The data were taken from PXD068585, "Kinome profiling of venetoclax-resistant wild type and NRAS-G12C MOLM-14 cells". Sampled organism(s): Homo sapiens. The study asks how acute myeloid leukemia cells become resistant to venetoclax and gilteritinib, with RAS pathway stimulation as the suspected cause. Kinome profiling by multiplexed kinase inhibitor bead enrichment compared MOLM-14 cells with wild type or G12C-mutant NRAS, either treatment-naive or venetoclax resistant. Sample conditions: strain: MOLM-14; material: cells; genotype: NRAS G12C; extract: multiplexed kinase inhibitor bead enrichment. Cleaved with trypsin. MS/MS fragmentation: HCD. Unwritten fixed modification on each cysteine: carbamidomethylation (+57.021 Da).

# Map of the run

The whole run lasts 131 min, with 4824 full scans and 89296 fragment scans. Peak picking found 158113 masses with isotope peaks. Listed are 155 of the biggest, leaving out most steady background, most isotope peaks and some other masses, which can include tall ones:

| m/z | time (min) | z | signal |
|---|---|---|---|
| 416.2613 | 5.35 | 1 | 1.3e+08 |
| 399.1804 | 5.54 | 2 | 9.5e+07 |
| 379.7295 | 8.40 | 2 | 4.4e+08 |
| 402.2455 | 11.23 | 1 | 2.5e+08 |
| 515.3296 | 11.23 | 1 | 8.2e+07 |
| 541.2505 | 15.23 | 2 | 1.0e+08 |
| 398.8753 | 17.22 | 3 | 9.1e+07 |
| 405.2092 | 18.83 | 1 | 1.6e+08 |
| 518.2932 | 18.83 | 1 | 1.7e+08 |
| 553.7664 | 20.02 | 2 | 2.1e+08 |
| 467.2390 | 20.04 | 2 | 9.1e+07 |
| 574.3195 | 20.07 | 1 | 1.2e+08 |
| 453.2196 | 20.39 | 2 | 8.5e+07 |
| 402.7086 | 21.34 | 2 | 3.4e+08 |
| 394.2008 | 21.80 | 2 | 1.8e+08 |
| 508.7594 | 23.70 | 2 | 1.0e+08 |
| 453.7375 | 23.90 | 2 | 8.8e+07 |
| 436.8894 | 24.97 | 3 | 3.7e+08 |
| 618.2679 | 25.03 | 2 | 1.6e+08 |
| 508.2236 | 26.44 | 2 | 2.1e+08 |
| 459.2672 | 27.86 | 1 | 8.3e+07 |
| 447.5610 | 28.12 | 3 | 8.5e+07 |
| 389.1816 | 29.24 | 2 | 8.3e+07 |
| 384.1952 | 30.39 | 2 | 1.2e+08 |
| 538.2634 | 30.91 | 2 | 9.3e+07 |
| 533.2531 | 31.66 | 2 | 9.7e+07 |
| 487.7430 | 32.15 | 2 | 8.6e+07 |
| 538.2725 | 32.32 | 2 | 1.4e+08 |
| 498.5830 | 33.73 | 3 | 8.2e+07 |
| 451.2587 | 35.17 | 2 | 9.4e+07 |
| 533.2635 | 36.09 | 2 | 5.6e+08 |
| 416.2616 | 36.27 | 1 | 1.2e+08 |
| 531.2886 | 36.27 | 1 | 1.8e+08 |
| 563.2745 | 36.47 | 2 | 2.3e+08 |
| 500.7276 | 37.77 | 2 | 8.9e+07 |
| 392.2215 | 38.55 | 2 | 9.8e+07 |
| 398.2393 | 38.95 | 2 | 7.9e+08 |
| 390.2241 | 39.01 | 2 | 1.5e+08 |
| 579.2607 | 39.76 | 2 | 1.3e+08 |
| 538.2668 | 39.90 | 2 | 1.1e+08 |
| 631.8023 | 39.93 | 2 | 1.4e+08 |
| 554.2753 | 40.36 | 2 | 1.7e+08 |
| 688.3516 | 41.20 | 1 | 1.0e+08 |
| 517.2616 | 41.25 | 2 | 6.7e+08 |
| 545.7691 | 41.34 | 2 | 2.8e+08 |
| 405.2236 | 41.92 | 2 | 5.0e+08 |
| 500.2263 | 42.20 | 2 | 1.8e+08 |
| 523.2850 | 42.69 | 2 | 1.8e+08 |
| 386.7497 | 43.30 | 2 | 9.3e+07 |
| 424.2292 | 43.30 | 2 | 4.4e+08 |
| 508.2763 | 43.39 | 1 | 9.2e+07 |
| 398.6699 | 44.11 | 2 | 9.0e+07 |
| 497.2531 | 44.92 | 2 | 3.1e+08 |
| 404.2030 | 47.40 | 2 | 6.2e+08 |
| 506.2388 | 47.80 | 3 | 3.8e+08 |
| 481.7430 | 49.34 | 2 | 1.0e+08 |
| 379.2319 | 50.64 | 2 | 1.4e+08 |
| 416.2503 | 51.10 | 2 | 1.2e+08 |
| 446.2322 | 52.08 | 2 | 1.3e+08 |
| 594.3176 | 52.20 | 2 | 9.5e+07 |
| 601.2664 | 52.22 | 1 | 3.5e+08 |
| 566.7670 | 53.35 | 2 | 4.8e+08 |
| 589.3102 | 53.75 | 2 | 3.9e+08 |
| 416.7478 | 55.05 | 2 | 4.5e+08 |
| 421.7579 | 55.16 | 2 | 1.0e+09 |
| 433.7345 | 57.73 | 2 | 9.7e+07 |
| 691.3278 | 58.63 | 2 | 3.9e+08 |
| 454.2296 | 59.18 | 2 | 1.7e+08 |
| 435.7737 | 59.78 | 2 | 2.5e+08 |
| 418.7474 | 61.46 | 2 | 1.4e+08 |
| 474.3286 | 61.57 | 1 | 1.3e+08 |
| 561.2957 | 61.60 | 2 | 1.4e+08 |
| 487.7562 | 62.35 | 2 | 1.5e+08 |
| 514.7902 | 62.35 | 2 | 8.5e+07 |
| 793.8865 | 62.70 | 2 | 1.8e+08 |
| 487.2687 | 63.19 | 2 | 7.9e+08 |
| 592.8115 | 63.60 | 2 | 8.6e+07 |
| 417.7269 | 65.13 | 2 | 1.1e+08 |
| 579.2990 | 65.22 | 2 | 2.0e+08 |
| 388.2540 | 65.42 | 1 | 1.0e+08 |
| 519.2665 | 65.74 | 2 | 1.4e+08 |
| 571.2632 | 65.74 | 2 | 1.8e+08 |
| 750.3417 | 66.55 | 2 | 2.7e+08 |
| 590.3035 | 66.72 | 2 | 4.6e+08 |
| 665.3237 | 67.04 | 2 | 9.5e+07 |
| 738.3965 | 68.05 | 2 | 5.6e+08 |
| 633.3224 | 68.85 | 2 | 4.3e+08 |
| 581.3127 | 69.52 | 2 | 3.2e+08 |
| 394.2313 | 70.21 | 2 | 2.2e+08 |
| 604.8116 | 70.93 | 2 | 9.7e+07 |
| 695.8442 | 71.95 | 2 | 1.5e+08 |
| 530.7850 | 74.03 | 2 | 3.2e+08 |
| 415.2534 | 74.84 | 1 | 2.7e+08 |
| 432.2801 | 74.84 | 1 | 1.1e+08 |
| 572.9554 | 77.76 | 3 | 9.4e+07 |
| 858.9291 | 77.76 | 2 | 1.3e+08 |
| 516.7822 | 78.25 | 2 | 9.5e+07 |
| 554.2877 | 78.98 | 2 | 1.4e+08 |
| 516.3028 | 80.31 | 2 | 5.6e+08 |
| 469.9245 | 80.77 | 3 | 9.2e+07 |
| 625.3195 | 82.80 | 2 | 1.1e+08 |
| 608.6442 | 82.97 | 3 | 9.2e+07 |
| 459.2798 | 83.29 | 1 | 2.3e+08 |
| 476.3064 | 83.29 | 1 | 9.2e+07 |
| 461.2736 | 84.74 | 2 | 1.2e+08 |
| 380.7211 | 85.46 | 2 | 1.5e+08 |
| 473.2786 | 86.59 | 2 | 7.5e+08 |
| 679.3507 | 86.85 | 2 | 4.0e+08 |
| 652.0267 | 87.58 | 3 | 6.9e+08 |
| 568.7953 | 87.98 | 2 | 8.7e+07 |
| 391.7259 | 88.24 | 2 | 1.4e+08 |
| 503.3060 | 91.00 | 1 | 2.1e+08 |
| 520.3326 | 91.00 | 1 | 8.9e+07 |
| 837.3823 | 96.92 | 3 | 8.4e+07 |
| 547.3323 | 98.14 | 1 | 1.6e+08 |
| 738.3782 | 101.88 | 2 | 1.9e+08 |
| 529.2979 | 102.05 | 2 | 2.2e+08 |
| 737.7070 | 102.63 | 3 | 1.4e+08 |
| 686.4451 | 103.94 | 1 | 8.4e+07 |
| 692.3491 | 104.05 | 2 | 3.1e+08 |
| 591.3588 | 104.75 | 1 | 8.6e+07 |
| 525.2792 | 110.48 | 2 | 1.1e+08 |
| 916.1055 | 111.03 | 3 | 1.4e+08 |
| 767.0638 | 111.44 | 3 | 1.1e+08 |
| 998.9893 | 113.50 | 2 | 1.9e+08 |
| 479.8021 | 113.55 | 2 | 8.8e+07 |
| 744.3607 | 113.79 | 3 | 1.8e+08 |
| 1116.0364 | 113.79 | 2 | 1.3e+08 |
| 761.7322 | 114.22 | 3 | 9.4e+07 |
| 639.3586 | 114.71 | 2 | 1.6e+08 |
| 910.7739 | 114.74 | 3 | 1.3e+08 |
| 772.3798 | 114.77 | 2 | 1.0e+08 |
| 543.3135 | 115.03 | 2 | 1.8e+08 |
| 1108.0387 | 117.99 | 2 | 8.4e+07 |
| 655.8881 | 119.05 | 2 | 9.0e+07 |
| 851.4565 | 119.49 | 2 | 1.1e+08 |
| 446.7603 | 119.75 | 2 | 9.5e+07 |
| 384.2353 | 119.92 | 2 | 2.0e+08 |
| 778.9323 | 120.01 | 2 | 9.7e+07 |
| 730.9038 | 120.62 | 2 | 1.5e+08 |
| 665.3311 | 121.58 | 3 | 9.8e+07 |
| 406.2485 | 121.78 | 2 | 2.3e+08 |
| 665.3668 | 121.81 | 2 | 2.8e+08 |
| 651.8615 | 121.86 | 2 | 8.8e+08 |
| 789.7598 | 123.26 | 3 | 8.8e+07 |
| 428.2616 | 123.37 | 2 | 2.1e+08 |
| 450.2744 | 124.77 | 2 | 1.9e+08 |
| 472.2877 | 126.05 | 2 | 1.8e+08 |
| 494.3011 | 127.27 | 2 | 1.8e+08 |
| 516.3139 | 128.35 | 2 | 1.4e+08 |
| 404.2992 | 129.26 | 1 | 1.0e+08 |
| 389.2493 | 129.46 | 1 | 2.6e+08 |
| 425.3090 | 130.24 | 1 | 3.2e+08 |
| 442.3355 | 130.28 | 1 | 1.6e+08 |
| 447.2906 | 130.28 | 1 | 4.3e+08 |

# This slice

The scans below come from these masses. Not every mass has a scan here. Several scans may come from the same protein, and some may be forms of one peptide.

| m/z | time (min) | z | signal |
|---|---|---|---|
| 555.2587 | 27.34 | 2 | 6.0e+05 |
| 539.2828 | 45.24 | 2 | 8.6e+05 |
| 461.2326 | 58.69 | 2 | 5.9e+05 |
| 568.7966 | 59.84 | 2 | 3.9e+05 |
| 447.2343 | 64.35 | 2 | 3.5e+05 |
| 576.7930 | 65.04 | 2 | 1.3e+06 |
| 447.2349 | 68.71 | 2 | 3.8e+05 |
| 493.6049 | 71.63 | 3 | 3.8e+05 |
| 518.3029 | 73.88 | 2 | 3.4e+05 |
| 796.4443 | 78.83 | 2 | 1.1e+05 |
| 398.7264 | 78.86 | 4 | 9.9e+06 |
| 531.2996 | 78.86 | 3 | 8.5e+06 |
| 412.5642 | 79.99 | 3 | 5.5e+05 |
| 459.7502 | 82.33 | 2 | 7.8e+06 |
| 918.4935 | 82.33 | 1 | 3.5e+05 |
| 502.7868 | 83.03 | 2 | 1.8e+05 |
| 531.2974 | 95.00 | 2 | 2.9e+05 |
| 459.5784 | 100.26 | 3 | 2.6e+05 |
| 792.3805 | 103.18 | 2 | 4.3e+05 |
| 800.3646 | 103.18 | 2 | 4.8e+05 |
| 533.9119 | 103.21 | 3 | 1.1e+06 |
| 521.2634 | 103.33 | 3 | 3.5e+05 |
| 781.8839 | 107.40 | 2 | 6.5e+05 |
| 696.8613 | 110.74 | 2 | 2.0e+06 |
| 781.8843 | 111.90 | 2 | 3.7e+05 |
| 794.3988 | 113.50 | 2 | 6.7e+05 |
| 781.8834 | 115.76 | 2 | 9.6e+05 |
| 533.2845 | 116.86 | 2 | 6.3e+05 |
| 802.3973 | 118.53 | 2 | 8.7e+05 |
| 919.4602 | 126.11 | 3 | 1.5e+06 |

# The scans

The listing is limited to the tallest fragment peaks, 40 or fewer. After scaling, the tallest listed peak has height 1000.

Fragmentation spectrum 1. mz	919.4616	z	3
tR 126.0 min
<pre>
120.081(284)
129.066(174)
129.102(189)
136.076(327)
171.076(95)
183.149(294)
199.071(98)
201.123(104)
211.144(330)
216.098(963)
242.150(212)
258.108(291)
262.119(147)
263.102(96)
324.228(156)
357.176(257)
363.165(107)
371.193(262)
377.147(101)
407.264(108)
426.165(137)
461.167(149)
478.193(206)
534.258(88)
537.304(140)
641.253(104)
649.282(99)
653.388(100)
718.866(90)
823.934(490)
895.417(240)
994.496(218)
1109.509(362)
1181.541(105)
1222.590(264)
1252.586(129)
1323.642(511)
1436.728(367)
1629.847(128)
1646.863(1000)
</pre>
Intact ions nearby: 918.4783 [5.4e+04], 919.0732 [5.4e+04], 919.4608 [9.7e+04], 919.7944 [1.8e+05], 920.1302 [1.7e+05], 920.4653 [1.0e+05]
Identified fragments: 120.081 is imm. F; 129.102 is y1-H2O; 136.076 is imm. Y; 183.149 is PI-CO internal; 199.071 is b2-NH3; 211.144 is PI internal; 216.098 is b2; 242.150 is LQ internal; 258.108 is QE internal; 262.119 is NF internal; 263.102 is FD internal; 324.228 is PIL internal; 357.176 is QEV internal; 363.165 is b3; 371.193 is LQE internal; 377.147 is NFD internal; 426.165 is FDY internal; 461.167 is b4-NH3; 478.193 is b4; 534.258 is YLQE internal; 537.304 is y4; 641.253 is b5; 653.388 is PILTLD internal; 718.866 is y12 2+; 823.934 is y14 2+; 895.417 is y7; 1109.509 is y9; 1222.590 is y10; 1323.642 is y11; 1436.728 is y12; 1629.847 is b14-H2O; 1646.863 is y14
Best hit: TNFDYLQEVPILTLDVNEDFKDK (confidence 99%)

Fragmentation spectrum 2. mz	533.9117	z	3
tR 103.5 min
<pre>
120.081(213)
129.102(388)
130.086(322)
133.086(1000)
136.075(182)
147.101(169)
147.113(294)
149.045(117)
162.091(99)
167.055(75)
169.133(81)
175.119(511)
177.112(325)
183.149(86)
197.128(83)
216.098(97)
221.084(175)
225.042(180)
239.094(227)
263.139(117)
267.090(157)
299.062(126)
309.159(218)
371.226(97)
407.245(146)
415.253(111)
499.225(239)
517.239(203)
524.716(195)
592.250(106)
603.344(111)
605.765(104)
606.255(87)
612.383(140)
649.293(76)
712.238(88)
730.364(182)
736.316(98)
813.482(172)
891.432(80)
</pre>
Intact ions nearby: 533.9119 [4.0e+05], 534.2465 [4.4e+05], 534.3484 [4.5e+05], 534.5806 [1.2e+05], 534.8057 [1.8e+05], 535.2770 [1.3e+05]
Identified fragments: 129.102 is y1-H2O; 130.086 is y1-NH3; 136.075 is imm. Y; 147.113 is y1; 216.098 is a2; 371.226 is y3-H2O
Best hit: NEEQGIPLEYLEK plus a calcium ion in place of two protons (+37.947 Da), site not determined (confidence 40%)

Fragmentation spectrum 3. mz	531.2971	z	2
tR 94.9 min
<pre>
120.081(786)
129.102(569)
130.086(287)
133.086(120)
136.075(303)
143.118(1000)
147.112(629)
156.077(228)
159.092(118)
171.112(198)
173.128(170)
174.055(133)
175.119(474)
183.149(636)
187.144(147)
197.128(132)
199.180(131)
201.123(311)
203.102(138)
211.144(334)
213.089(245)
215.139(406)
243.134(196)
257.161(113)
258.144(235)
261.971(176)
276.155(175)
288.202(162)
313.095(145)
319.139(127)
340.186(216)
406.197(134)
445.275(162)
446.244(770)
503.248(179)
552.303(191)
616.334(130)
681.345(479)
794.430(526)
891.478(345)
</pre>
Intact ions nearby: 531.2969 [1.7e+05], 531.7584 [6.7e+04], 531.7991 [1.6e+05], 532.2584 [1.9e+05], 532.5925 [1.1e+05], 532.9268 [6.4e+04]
Identified fragments: 129.102 is y1-H2O; 130.086 is y1-NH3; 136.075 is imm. Y; 143.118 is a2; 147.112 is y1; 171.112 is b2; 183.149 is IP-CO internal; 211.144 is IP internal; 215.139 is LE-CO internal; 243.134 is LE internal; 258.144 is y2-H2O; 276.155 is y2; 340.186 is PLE internal; 406.197 is LEY internal; 446.244 is y7 2+; 503.248 is PLEY internal; 552.303 is y4; 616.334 is PLEYL internal; 681.345 is y5; 794.430 is y6; 891.478 is y7
Best hit: GIPLEYLEK (confidence 99%)

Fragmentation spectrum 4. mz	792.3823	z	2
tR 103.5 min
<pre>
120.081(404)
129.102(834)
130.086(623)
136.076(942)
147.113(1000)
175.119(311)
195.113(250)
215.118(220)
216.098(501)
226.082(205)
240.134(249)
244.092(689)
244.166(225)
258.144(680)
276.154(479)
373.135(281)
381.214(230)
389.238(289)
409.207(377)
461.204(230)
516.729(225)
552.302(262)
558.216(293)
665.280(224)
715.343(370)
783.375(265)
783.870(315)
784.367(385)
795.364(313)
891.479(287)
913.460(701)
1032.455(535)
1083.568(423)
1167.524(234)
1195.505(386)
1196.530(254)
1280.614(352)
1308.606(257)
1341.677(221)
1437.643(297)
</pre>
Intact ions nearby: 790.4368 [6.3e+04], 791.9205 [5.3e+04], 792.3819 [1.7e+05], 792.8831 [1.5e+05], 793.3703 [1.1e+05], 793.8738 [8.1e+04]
Against scan 3, the neutral mass is about 522.17 Da heavier. Shared peaks include scan 3's y1, y2 and y4.
Identified fragments: 129.102 is y1-H2O; 130.086 is y1-NH3; 136.076 is imm. Y; 147.113 is y1; 216.098 is a2; 226.082 is b2-H2O; 244.092 is b2; 258.144 is y2-H2O; 276.154 is y2; 373.135 is b3; 389.238 is y3; 552.302 is y4; 558.216 is b5; 783.375 is precursor-H2O 2+; 783.870 is precursor-NH3 2+; 784.367 is precursor-NH3 2+ iso1; 913.460 is y7; 1032.455 is b9; 1083.568 is y9; 1280.614 is a11; 1308.606 is b11; 1437.643 is b12
Best hit: NEEQGIPLEYLEK with a sodium ion in place of a proton (+21.982 Da); the site is not settled (confidence 90%)

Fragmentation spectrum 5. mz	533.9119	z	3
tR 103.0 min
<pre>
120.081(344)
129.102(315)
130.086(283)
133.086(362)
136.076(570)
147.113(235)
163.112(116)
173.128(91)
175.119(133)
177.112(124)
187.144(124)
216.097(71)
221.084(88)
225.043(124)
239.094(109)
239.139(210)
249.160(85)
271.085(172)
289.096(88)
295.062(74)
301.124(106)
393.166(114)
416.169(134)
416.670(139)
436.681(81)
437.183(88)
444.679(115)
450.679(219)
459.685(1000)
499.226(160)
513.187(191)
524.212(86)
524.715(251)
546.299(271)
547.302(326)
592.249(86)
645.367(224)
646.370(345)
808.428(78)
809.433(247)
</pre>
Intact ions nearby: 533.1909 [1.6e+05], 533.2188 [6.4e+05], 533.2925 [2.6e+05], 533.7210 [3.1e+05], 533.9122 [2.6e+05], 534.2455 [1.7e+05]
Identified fragments: 129.102 is y1-H2O; 130.086 is y1-NH3; 136.076 is imm. Y; 147.113 is y1; 216.097 is a2
Best hit: NEEQGIPLEYLEK with a calcium ion in place of two protons (+37.947 Da); the site is not settled (confidence 35%)

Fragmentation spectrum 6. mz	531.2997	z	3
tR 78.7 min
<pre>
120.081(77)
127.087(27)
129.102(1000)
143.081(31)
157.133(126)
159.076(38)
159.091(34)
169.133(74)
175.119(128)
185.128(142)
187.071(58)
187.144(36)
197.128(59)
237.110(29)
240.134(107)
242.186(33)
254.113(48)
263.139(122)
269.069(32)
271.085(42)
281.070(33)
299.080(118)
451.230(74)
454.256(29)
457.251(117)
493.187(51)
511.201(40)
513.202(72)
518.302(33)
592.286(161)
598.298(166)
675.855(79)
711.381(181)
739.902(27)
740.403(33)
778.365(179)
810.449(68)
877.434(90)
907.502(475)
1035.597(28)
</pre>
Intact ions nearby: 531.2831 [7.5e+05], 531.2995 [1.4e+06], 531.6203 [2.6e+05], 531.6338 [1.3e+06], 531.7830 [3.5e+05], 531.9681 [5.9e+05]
Identified fragments: 120.081 is imm. F; 175.119 is y1; 242.186 is b2; 451.230 is y3; 454.256 is y7 2+; 518.302 is y8 2+; 598.298 is y4; 675.855 is y11 2+; 711.381 is y5; 739.902 is y12 2+; 740.403 is y12 2+ iso1; 810.449 is y6; 907.502 is y7; 1035.597 is y8
Best hit: LKDAEKPVLFFER (confidence 99%)

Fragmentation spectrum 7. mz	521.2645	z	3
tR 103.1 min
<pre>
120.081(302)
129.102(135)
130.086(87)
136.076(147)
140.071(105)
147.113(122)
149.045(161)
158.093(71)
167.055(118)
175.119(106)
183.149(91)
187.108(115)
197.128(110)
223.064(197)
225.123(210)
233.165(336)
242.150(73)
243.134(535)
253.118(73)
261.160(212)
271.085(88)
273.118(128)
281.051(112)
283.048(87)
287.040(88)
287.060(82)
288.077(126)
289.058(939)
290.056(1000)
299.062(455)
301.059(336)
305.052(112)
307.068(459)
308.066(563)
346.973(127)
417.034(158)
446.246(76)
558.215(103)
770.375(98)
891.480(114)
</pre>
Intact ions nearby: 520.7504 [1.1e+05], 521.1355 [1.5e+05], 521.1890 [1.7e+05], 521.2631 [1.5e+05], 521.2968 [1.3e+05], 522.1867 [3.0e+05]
Relative to scan 4, this peptide measures about 21.98 Da lighter. Shared peaks include scan 4's b5 and y1. Moved by the same mass: that scan's y7 to 891.480.
Identified fragments: 129.102 is y1-H2O; 130.086 is y1-NH3; 136.076 is imm. Y; 147.113 is y1; 446.246 is y7 2+; 558.215 is b5; 891.480 is y7
Best hit: NEEQGIPLEYLEK (confidence 90%)

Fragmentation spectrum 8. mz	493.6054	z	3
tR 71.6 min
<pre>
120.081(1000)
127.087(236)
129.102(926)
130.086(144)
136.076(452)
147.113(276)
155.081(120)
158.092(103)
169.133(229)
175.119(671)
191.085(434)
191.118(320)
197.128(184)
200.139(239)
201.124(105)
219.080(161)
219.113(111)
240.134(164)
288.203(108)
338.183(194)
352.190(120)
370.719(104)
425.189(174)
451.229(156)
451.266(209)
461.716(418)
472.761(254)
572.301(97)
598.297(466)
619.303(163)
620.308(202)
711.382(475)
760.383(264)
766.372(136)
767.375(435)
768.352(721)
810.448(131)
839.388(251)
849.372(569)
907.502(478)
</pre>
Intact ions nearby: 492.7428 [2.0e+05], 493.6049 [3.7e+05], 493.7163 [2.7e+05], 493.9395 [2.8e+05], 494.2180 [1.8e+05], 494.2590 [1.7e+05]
Relative to scan 6, this peptide measures about 113.08 Da lighter. Shared peaks include scan 6's y1, y3, y4, y5, y6 and y7.
Identified fragments: 120.081 is imm. F; 158.092 is y1-NH3; 175.119 is y1; 451.229 is y3; 572.301 is b5; 598.297 is y4; 711.382 is y5; 810.448 is y6; 907.502 is y7
Best hit: KDAEKPVLFFER (confidence 99%)

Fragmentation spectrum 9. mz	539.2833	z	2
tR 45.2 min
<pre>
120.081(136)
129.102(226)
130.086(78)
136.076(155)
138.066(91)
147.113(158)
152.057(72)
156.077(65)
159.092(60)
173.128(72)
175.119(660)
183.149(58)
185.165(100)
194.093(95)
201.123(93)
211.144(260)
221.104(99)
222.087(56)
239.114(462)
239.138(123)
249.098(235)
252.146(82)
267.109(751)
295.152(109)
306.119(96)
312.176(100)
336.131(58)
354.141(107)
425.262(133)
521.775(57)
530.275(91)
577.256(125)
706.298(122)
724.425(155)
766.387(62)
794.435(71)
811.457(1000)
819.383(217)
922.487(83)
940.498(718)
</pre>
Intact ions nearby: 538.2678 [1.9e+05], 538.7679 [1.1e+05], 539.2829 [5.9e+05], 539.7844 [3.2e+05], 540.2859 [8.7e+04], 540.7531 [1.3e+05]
Identified fragments: 159.092 is imm. W; 175.119 is y1; 239.114 is a2; 249.098 is b2-H2O; 267.109 is b2; 295.152 is y2-NH3; 312.176 is y2; 336.131 is b3-H2O; 354.141 is b3; 425.262 is y3; 530.275 is precursor-H2O 2+; 724.425 is y5; 766.387 is b6; 794.435 is y6-NH3; 811.457 is y6; 922.487 is y7-H2O; 940.498 is y7
Best hit: HESWLLHR (confidence 99%)

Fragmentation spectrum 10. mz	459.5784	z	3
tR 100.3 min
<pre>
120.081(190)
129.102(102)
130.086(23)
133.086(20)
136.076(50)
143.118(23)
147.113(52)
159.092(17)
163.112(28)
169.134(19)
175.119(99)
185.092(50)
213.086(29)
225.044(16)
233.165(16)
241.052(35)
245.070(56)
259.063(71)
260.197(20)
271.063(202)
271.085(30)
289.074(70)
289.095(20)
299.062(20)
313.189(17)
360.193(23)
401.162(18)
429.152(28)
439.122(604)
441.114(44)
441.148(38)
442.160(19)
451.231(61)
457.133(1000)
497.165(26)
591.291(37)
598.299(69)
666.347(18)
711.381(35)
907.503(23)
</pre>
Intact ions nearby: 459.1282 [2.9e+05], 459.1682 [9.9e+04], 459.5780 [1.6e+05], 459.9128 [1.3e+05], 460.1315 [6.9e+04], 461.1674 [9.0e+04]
Relative to scan 8, this peptide measures about 102.08 Da lighter. Shared peaks include scan 8's y1, y3, y4, y5 and y7.
Identified fragments: 120.081 is imm. F; 175.119 is y1; 185.092 is a2; 213.086 is b2; 451.231 is y3; 598.299 is y4; 666.347 is b6; 711.381 is y5; 907.503 is y7
Best hit: [Delta:H(2)C(2)]-DAEKPVLFFER (confidence 65%)

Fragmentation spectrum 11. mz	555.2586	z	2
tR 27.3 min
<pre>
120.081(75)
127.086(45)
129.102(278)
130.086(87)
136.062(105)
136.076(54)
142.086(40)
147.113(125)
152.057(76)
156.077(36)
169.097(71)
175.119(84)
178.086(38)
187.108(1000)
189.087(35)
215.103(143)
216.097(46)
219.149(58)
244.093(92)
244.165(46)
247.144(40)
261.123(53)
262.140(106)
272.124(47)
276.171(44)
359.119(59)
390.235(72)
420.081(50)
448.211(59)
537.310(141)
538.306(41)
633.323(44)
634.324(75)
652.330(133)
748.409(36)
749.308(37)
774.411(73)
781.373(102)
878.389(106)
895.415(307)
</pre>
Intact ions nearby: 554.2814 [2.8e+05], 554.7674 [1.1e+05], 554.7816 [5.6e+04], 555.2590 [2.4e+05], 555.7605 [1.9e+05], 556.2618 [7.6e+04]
Identified fragments: 120.081 is imm. F; 129.102 is y1-H2O; 130.086 is y1-NH3; 147.113 is y1; 187.108 is a2; 215.103 is b2; 216.097 is NE-CO internal; 244.093 is NE internal; 262.140 is y2; 276.171 is FK internal; 359.119 is NED internal; 390.235 is y3; 448.211 is y7 2+; 634.324 is y5-H2O; 652.330 is y5; 781.373 is y6; 878.389 is y7-NH3; 895.415 is y7
Best hit: DVNEDFKDK (confidence 99%)

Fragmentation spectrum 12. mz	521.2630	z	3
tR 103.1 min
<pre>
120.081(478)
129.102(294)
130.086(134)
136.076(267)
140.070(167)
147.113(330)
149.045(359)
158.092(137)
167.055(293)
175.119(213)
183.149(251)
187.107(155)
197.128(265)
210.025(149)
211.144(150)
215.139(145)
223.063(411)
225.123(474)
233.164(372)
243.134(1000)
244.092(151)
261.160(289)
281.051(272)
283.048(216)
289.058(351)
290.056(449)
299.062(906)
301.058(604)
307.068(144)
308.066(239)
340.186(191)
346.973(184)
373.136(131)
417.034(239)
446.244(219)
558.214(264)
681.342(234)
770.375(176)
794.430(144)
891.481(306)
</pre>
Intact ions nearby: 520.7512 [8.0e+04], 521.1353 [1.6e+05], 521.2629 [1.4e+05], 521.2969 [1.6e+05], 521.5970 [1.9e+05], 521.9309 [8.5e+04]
Same precursor as scan 7 and at about the same time. Recurring here: that scan's b5, y1, y7 and y7 2+.
Identified fragments: 129.102 is y1-H2O; 130.086 is y1-NH3; 136.076 is imm. Y; 147.113 is y1; 244.092 is b2; 373.136 is b3; 446.244 is y7 2+; 558.214 is b5; 681.342 is y5; 794.430 is y6; 891.481 is y7
Best hit: NEEQGIPLEYLEK (confidence 99%)

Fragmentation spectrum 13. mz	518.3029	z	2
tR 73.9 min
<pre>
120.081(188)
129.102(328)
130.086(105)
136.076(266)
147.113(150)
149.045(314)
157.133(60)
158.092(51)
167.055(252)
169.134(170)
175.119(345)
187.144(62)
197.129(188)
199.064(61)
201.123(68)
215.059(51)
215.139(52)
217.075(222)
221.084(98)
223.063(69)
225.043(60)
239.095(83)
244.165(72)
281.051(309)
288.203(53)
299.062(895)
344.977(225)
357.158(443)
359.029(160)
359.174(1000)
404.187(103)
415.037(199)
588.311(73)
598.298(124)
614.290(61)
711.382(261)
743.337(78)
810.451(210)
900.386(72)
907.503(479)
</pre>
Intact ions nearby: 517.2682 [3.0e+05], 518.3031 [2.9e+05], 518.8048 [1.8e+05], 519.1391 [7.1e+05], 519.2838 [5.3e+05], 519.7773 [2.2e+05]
Compared with scan 8, the neutral mass is about 443.20 Da lighter. The peaks in common include scan 8's y1, y4, y5, y6 and y7.
Identified fragments: 120.081 is imm. F; 158.092 is y1-NH3; 175.119 is y1; 598.298 is y4; 711.382 is y5; 810.451 is y6; 907.503 is y7
Best hit: KPVLFFER (confidence 99%)

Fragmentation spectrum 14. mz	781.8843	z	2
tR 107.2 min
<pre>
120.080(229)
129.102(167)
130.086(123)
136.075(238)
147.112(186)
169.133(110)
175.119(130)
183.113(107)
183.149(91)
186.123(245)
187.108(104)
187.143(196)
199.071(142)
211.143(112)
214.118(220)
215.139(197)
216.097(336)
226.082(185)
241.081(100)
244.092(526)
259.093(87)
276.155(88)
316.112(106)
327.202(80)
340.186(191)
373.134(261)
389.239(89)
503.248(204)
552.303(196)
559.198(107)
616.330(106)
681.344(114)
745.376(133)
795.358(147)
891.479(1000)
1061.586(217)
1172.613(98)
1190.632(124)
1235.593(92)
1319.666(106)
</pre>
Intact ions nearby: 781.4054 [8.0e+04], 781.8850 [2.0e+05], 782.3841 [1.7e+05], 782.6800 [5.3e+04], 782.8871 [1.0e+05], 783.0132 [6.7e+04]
Relative to scan 7, this peptide measures about 0.98 Da heavier. Shared peaks include that scan's y1 and y7. Moved by the same mass: scan 7's b5 to 559.198.
Identified fragments: 129.102 is y1-H2O; 130.086 is y1-NH3; 136.075 is imm. Y; 147.112 is y1; 183.149 is IP-CO internal; 211.143 is IP internal; 216.097 is a2; 226.082 is b2-H2O; 241.081 is EE-H2O internal; 244.092 is b2; 259.093 is EE internal; 276.155 is y2; 316.112 is EQ[Deamidated]G internal; 340.186 is PLE internal; 373.134 is b3; 389.239 is y3; 503.248 is PLEY internal; 552.303 is y4; 559.198 is b5; 616.330 is PLEYL internal; 681.344 is y5; 745.376 is PLEYLE internal; 891.479 is y7; 1061.586 is y9; 1172.613 is y10-H2O; 1190.632 is y10; 1319.666 is y11
Best hit: NEEQ[Deamidated]GIPLEYLEK (confidence 99%)

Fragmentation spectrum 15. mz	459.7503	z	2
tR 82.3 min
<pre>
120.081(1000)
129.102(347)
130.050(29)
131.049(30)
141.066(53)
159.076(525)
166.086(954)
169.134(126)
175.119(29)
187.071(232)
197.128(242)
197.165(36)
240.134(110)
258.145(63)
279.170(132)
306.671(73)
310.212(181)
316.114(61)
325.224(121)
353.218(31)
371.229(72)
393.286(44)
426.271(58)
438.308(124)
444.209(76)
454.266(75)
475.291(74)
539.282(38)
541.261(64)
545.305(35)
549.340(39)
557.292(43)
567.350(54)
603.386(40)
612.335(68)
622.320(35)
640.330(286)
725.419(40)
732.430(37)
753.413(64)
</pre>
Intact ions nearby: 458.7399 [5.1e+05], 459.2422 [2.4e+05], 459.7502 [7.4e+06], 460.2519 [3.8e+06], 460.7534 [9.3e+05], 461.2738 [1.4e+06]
Identified fragments: 120.081 is imm. F; 159.076 is a2; 166.086 is y1; 169.134 is PV-CO internal; 187.071 is b2; 197.128 is PV internal; 240.134 is EK-H2O internal; 258.145 is EK internal; 279.170 is y2; 310.212 is PVL internal; 316.114 is b3; 325.224 is KPV internal; 438.308 is KPVL internal; 444.209 is b4; 454.266 is EKPV internal; 475.291 is y4; 541.261 is b5; 603.386 is y5; 612.335 is a6; 622.320 is b6-H2O; 640.330 is b6; 725.419 is a7; 732.430 is y6; 753.413 is b7
Best hit: DAEKPVLF (confidence 99%)

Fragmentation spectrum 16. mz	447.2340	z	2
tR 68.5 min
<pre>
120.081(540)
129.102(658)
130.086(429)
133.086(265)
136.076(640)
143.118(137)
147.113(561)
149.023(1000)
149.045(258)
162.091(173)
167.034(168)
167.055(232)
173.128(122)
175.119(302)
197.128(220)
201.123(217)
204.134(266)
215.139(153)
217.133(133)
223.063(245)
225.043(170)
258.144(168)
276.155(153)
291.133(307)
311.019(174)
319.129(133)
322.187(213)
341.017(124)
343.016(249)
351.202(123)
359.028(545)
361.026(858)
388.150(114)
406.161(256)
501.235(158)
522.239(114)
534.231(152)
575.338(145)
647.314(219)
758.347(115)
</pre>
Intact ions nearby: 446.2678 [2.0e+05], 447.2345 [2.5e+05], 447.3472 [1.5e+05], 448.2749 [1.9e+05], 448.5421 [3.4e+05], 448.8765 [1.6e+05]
Identified fragments: 129.102 is y1-H2O; 130.086 is y1-NH3; 136.076 is imm. Y; 147.113 is y1; 162.091 is a1; 258.144 is y2-H2O; 276.155 is y2; 291.133 is a2; 319.129 is b2; 388.150 is b3-H2O; 406.161 is b3; 501.235 is b4-H2O; 575.338 is y5
Best hit: [Delta:H(2)C(2)]-YESLVEK (confidence 90%)

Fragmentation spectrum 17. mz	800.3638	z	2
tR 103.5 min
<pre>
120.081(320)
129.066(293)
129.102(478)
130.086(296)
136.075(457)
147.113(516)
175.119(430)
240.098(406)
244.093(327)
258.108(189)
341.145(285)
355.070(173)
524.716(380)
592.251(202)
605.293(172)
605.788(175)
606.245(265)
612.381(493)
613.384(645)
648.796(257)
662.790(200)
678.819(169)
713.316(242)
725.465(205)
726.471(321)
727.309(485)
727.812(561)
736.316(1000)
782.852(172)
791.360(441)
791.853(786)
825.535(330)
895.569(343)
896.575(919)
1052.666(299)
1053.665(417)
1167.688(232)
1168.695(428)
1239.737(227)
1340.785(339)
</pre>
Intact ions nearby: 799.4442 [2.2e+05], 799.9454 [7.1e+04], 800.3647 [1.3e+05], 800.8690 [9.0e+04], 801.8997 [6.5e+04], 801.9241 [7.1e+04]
Identified fragments: no assignments
Best hit: unknown

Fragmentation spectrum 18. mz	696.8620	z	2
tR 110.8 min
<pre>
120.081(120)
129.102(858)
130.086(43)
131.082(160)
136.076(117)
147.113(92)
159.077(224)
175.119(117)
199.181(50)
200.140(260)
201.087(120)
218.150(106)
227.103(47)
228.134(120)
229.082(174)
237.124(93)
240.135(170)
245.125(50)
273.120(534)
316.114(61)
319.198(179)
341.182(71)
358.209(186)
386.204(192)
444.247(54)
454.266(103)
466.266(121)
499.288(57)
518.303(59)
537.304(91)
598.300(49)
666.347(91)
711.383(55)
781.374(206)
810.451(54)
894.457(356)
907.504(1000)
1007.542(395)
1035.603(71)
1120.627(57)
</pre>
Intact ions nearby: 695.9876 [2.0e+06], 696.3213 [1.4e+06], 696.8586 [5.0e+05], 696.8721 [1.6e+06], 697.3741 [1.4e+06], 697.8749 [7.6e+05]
Against scan 8, this peptide measures about 86.08 Da lighter. The peaks in common include scan 8's y1, y4, y5, y6 and y7.
Identified fragments: 120.081 is imm. F; 175.119 is y1; 201.087 is a2; 229.082 is b2; 454.266 is EKPV internal; 518.303 is y8 2+; 598.300 is y4; 711.383 is y5; 810.451 is y6; 907.504 is y7; 1035.603 is y8
Best hit: [Acetyl]-DAEKPVLFFER (confidence 65%)

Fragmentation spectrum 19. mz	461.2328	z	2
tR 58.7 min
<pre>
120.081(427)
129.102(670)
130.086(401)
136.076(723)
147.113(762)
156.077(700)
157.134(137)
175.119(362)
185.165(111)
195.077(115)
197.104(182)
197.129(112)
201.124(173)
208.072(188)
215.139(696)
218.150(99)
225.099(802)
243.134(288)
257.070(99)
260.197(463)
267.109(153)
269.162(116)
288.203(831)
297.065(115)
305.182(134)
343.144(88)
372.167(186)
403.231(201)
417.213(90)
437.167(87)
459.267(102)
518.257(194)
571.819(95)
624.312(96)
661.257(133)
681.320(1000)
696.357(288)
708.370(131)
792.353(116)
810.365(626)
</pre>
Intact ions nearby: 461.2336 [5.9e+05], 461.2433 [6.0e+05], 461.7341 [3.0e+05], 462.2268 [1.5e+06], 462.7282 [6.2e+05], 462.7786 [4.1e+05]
Identified fragments: 129.102 is y1-H2O; 130.086 is y1-NH3; 147.113 is y1; 197.129 is b2-H2O; 215.139 is b2; 260.197 is y2; 661.257 is b6
Best hit: TLSEDDLK picked at isotope +1 (confidence 20%); alternatively HESWLLH (confidence 15%)
The evidence is split between these peptides.

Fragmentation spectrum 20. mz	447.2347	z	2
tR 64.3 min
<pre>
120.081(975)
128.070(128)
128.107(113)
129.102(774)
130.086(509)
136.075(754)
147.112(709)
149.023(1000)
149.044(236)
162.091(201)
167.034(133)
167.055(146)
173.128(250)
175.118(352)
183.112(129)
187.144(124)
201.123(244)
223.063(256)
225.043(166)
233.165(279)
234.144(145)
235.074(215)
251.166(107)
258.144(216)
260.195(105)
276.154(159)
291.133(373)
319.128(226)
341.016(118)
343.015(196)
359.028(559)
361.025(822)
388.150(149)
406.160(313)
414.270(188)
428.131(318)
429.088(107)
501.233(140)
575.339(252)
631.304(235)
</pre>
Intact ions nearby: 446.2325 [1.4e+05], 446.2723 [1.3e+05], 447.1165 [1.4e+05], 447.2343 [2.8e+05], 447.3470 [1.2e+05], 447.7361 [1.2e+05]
The same precursor as scan 16, but 4 min earlier. Shared peaks include scan 16's b2, b3, y1, y2 and y5.
Identified fragments: 129.102 is y1-H2O; 130.086 is y1-NH3; 136.075 is imm. Y; 147.112 is y1; 162.091 is a1; 258.144 is y2-H2O; 276.154 is y2; 291.133 is a2; 319.128 is b2; 388.150 is b3-H2O; 406.160 is b3; 501.233 is b4-H2O; 575.339 is y5
Best hit: [Delta:H(2)C(2)]-YESLVEK (confidence 90%)

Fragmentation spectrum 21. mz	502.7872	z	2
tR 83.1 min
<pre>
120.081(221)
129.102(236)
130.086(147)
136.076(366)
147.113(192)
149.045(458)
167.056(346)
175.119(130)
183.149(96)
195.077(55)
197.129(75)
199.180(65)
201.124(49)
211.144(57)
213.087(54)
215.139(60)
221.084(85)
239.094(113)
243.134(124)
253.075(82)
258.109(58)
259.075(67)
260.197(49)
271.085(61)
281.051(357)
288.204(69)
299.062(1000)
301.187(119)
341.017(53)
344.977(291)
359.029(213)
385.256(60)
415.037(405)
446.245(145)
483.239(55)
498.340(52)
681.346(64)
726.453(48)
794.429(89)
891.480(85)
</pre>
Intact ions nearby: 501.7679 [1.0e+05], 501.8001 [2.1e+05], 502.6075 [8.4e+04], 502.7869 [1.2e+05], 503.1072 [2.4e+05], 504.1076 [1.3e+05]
Against scan 3, the neutral mass is about 57.02 Da lighter. The peaks in common include that scan's y1, y5, y6, y7 and y7 2+.
Identified fragments: 129.102 is y1-H2O; 130.086 is y1-NH3; 136.076 is imm. Y; 147.113 is y1; 183.149 is a2; 211.144 is b2; 446.245 is y7 2+; 681.346 is y5; 794.429 is y6; 891.480 is y7
Best hit: IPLEYLEK (confidence 98%)

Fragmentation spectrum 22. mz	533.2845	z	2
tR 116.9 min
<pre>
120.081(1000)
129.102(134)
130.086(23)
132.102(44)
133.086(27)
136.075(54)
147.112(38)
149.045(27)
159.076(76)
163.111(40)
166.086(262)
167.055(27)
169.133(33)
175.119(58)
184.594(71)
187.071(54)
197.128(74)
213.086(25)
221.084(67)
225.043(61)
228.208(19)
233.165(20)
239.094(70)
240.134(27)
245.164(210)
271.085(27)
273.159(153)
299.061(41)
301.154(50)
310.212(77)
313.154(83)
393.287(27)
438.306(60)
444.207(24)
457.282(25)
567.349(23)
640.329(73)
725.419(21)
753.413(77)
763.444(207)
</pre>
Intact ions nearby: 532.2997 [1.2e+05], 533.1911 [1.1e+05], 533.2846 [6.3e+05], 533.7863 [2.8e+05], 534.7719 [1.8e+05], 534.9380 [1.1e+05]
Compared with scan 15, the neutral mass is about 147.07 Da heavier. Recurring here: that scan's b2, b4, b6, b7 and y1.
Identified fragments: 120.081 is imm. F; 159.076 is a2; 166.086 is y1; 169.133 is PV-CO internal; 187.071 is b2; 197.128 is PV internal; 310.212 is PVL internal; 313.154 is y2; 438.306 is KPVL internal; 444.207 is b4; 457.282 is PVLF internal; 640.329 is b6; 725.419 is a7; 753.413 is b7
Best hit: DAEKPVLFF (confidence 98%)

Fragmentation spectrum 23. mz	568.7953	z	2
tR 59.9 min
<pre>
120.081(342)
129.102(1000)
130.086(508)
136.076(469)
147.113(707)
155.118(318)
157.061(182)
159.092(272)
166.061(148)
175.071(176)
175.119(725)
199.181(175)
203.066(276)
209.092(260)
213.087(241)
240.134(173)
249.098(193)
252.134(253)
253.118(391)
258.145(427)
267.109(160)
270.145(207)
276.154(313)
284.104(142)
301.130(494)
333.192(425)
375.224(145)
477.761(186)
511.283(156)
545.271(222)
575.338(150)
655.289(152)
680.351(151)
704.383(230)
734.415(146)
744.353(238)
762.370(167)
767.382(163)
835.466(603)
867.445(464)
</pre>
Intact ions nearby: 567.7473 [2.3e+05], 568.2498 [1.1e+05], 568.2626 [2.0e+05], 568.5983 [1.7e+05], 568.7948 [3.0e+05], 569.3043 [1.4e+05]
Relative to scan 20, the neutral mass is about 243.12 Da heavier. Recurring here: scan 20's y1, y2 and y5.
Identified fragments: 129.102 is y1-H2O; 130.086 is y1-NH3; 136.076 is imm. Y; 147.113 is y1; 252.134 is b2-H2O; 253.118 is b2-NH3; 258.145 is y2-H2O; 270.145 is b2; 276.154 is y2; 375.224 is y3; 575.338 is y5; 704.383 is y6; 744.353 is b6-H2O; 762.370 is b6; 867.445 is y7
Best hit: [Delta:H(2)C(2)]-DKYESLVEK (confidence 90%)

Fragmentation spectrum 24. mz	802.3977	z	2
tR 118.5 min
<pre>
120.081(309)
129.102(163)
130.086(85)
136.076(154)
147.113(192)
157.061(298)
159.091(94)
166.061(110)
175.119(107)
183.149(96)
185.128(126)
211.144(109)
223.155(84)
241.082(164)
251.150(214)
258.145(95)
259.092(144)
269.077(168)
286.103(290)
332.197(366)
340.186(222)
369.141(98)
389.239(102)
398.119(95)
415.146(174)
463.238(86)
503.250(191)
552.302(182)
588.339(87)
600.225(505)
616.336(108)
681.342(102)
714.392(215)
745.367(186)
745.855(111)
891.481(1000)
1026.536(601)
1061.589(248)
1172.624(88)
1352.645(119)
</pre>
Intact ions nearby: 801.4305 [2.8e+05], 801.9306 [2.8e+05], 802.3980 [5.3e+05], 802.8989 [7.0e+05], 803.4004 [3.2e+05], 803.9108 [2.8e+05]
Against scan 7, the neutral mass is about 42.01 Da heavier. Recurring here: that scan's y1 and y7. Moved by the same mass: scan 7's b5 to 600.225.
Identified fragments: 129.102 is y1-H2O; 130.086 is y1-NH3; 136.076 is imm. Y; 147.113 is y1; 157.061 is b1; 183.149 is IP-CO internal; 211.144 is IP internal; 241.082 is EE-H2O internal; 258.145 is y2-H2O; 259.092 is EE internal; 269.077 is b2-NH3; 286.103 is b2; 340.186 is PLE internal; 389.239 is y3; 398.119 is b3-NH3; 415.146 is b3; 503.250 is PLEY internal; 552.302 is y4; 600.225 is b5; 616.336 is PLEYL internal; 681.342 is y5; 891.481 is y7; 1061.589 is y9; 1172.624 is y10-NH3
Best hit: [Acetyl]-NEEQGIPLEYLEK (confidence 90%)

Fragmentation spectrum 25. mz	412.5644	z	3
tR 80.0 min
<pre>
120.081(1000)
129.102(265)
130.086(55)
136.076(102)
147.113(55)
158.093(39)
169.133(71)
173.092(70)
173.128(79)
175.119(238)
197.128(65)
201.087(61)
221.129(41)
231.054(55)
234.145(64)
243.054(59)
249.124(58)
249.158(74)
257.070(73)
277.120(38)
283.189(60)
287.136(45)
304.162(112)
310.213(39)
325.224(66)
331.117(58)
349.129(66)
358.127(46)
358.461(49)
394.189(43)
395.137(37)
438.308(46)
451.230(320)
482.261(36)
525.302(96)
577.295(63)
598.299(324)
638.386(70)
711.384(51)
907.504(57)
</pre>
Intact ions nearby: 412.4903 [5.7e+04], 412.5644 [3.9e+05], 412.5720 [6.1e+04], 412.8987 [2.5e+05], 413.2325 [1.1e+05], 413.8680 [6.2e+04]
Against scan 13, this peptide measures about 200.08 Da heavier. Recurring here: scan 13's y1, y4, y5 and y7.
Identified fragments: 120.081 is imm. F; 158.093 is y1-NH3; 169.133 is PV-CO internal; 173.092 is a2; 175.119 is y1; 197.128 is PV internal; 201.087 is b2; 249.124 is FE-CO internal; 277.120 is FE internal; 287.136 is y2-NH3; 304.162 is y2; 310.213 is PVL internal; 325.224 is KPV internal; 438.308 is KPVL internal; 451.230 is y3; 525.302 is b5; 598.299 is y4; 638.386 is b6; 711.384 is y5; 907.504 is y7
Best hit: AEKPVLFFER (confidence 99%)

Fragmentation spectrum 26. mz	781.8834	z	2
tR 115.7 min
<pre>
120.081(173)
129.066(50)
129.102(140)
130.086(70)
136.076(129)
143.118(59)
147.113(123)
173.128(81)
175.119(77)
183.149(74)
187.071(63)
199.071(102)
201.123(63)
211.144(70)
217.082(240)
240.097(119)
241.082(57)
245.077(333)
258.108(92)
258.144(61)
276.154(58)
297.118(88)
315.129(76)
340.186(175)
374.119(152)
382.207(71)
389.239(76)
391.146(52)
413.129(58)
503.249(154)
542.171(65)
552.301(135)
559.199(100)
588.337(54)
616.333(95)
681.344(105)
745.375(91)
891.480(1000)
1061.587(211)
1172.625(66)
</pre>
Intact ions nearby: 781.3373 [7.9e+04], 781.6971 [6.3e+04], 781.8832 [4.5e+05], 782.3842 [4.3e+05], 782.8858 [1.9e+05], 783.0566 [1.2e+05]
Same precursor as scan 14, but 9 min later. A modification may sit on another residue here, which would move the fragments between the two sites. Shared peaks include that scan's b5, y1, y2, y3, y4, y5, y7 and y9.
Identified fragments: 129.102 is y1-H2O; 130.086 is y1-NH3; 136.076 is imm. Y; 147.113 is y1; 183.149 is IP-CO internal; 211.144 is IP internal; 217.082 is a2; 240.097 is EQ-H2O internal; 245.077 is b2; 258.108 is EQ internal; 258.144 is y2-H2O; 276.154 is y2; 297.118 is EQG-H2O internal; 315.129 is EQG internal; 340.186 is PLE internal; 374.119 is b3; 389.239 is y3; 503.249 is PLEY internal; 542.171 is b5-NH3; 552.301 is y4; 559.199 is b5; 616.333 is PLEYL internal; 681.344 is y5; 745.375 is PLEYLE internal; 891.480 is y7; 1061.587 is y9; 1172.625 is y10-NH3
Best hit: N[Deamidated]EEQGIPLEYLEK (confidence 98%)

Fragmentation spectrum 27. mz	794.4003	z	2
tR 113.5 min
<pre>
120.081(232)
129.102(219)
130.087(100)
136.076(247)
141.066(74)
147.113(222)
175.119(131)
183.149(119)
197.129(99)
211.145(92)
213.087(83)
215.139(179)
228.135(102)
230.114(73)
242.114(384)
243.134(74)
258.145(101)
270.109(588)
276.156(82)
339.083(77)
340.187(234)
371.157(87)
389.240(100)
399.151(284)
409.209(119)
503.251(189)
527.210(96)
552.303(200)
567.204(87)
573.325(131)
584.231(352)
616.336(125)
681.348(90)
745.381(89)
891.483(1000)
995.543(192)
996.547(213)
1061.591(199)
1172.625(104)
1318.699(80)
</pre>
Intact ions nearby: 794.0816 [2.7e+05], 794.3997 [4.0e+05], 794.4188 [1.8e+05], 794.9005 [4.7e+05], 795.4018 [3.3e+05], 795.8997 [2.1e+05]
Relative to scan 7, the neutral mass is about 26.01 Da heavier. The peaks in common include that scan's y1 and y7. Shifted by that mass: scan 7's b5 to 584.231.
Identified fragments: 129.102 is y1-H2O; 130.087 is y1-NH3; 136.076 is imm. Y; 141.066 is b1; 147.113 is y1; 183.149 is IP-CO internal; 211.145 is IP internal; 215.139 is LE-CO internal; 242.114 is a2; 243.134 is LE internal; 258.145 is y2-H2O; 270.109 is b2; 276.156 is y2; 340.187 is PLE internal; 371.157 is a3; 389.240 is y3; 399.151 is b3; 503.251 is PLEY internal; 527.210 is b4; 552.303 is y4; 567.204 is b5-NH3; 584.231 is b5; 616.336 is PLEYL internal; 681.348 is y5; 745.381 is PLEYLE internal; 891.483 is y7; 1061.591 is y9; 1172.625 is y10-NH3; 1318.699 is y11
Best hit: [Delta:H(2)C(2)]-NEEQGIPLEYLEK (confidence 90%)

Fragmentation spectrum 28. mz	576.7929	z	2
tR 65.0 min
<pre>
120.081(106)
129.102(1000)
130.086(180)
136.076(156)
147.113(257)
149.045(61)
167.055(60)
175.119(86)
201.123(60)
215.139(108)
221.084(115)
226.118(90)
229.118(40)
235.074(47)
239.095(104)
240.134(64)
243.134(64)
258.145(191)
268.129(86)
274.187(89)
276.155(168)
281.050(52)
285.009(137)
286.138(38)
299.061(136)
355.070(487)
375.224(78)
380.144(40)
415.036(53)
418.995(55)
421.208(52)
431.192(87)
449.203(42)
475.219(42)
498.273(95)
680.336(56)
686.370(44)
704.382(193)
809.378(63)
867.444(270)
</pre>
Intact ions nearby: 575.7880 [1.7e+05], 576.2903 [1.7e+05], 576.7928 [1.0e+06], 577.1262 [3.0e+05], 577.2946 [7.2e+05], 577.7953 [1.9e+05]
Relative to scan 23, this peptide measures about 16.00 Da heavier. Shared peaks include that scan's y1, y2, y3, y6 and y7. Shifted by that mass: that scan's b2 to 286.138.
Identified fragments: 129.102 is y1-H2O; 130.086 is y1-NH3; 136.076 is imm. Y; 147.113 is y1; 258.145 is a2; 268.129 is b2-H2O; 276.155 is y2; 286.138 is b2; 375.224 is y3; 380.144 is YES internal; 421.208 is a3; 431.192 is b3-H2O; 449.203 is b3; 498.273 is y8 2+; 686.370 is y6-H2O; 704.382 is y6; 867.444 is y7
Best hit: [Acetyl]-DKYESLVEK (confidence 85%)

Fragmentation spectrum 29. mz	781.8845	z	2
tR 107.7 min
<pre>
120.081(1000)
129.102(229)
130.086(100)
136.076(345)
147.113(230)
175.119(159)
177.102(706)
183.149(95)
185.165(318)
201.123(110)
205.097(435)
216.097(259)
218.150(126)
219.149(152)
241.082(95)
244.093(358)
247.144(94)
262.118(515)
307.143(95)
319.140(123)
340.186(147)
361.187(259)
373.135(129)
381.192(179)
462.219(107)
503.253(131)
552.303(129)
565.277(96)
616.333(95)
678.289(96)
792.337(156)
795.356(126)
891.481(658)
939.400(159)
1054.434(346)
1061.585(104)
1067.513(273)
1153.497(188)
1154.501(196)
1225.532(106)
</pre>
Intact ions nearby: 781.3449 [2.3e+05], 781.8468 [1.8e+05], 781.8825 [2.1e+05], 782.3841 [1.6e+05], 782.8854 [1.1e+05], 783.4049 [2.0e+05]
The same precursor as scan 14. The peaks in common include scan 14's b2, b3, y1, y4, y7 and y9.
Identified fragments: 129.102 is y1-H2O; 130.086 is y1-NH3; 136.076 is imm. Y; 147.113 is y1; 216.097 is a2; 244.093 is b2; 340.186 is PLE internal; 373.135 is b3; 503.253 is PLEY internal; 552.303 is y4; 616.333 is PLEYL internal; 891.481 is y7; 1061.585 is y9
Best hit: NEEQ[Deamidated]GIPLEYLEK (confidence 95%)

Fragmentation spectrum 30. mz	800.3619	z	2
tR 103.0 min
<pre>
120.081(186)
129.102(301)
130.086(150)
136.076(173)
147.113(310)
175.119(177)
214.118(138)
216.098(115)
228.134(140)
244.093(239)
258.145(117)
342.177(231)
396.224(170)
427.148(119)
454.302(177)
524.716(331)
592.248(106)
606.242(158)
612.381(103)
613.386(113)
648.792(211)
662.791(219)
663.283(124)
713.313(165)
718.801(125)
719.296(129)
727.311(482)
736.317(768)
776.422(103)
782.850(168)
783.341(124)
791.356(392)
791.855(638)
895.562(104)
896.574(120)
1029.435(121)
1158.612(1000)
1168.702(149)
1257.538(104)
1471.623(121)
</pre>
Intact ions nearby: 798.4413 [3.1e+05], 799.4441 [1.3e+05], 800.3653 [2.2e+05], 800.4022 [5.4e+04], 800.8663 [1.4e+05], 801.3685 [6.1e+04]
Identified fragments: no assignments
Best hit: unassigned

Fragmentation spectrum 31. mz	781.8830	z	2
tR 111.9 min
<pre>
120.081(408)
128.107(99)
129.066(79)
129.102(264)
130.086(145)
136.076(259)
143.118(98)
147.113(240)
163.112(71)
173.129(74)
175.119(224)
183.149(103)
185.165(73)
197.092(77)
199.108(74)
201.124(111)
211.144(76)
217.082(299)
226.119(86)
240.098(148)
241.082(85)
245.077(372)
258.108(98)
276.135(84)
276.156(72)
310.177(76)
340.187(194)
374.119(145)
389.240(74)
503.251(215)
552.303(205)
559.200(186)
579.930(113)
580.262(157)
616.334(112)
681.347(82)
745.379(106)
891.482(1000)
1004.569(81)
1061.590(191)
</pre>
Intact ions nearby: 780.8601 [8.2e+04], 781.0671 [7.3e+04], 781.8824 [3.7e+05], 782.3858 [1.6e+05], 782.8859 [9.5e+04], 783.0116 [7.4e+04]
Same precursor as scan 26, but 4 min earlier. Recurring here: that scan's b5, y1, y2, y3, y4, y5, y7 and y9.
Identified fragments: 129.102 is y1-H2O; 130.086 is y1-NH3; 136.076 is imm. Y; 147.113 is y1; 183.149 is IP-CO internal; 211.144 is IP internal; 217.082 is a2; 240.098 is EQ-H2O internal; 245.077 is b2; 258.108 is EQ internal; 276.156 is y2; 340.187 is PLE internal; 374.119 is b3; 389.240 is y3; 503.251 is PLEY internal; 552.303 is y4; 559.200 is b5; 616.334 is PLEYL internal; 681.347 is y5; 745.379 is PLEYLE internal; 891.482 is y7; 1004.569 is y8; 1061.590 is y9
Best hit: N[Deamidated]EEQGIPLEYLEK (confidence 99%)

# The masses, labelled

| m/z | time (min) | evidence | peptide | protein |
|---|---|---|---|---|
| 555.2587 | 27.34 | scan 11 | DVNEDFKDK | DCK |
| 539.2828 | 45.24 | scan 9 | HESWLLHR | DCK |
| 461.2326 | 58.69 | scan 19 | TLSEDDLK picked at isotope +1 (only a guess) | - |
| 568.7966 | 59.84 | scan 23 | [Delta:H(2)C(2)]-DKYESLVEK | DCK |
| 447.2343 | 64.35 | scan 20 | [Delta:H(2)C(2)]-YESLVEK | DCK |
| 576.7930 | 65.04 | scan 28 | [Acetyl]-DKYESLVEK | DCK |
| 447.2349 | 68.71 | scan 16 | [Delta:H(2)C(2)]-YESLVEK | DCK |
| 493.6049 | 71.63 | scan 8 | KDAEKPVLFFER | DCK |
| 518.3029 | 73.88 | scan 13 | KPVLFFER | DCK |
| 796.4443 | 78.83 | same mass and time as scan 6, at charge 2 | LKDAEKPVLFFER | DCK |
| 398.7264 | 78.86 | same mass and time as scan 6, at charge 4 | LKDAEKPVLFFER | DCK |
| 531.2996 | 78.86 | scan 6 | LKDAEKPVLFFER | DCK |
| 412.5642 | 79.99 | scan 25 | AEKPVLFFER | DCK |
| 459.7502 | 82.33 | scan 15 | DAEKPVLF | DCK |
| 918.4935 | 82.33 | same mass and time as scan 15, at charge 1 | DAEKPVLF | DCK |
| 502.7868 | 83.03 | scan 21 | IPLEYLEK | DCK |
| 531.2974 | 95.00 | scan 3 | GIPLEYLEK | DCK |
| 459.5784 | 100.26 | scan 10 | [Delta:H(2)C(2)]-DAEKPVLFFER (uncertain) | DCK, if the peptide is right |
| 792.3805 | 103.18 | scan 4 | NEEQGIPLEYLEK with a sodium ion in place of a proton (+21.982 Da); the site is not settled | DCK |
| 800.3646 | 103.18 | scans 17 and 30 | not assigned | - |
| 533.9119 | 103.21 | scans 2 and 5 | NEEQGIPLEYLEK, carrying a calcium ion in place of two protons (+37.947 Da) at an undetermined site (only a guess) | DCK, if the peptide is right |
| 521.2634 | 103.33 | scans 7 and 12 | NEEQGIPLEYLEK | DCK |
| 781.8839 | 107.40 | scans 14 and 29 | NEEQ[Deamidated]GIPLEYLEK | DCK |
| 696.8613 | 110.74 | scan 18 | [Acetyl]-DAEKPVLFFER (uncertain) | DCK, if the peptide is right |
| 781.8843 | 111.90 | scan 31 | N[Deamidated]EEQGIPLEYLEK | DCK |
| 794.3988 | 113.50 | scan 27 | [Delta:H(2)C(2)]-NEEQGIPLEYLEK | DCK |
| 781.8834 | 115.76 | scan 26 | N[Deamidated]EEQGIPLEYLEK | DCK |
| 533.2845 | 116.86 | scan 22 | DAEKPVLFF | DCK |
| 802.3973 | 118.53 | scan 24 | [Acetyl]-NEEQGIPLEYLEK | DCK |
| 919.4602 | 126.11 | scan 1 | TNFDYLQEVPILTLDVNEDFKDK | DCK |

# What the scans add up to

- Scans 1, 3, 4, 6, 7, 8, 9, 11, 12, 13, 14, 15, 16, 20, 21, 22, 23, 24, 25, 26, 27, 28, 29 and 31: 14 peptides of Deoxycytidine kinase (DCK, P27707). These scans cover residues 116-128, 195-207, 212-219 and 223-252 of its 260 residues. Scans 2, 5, 10 and 18 may belong here too.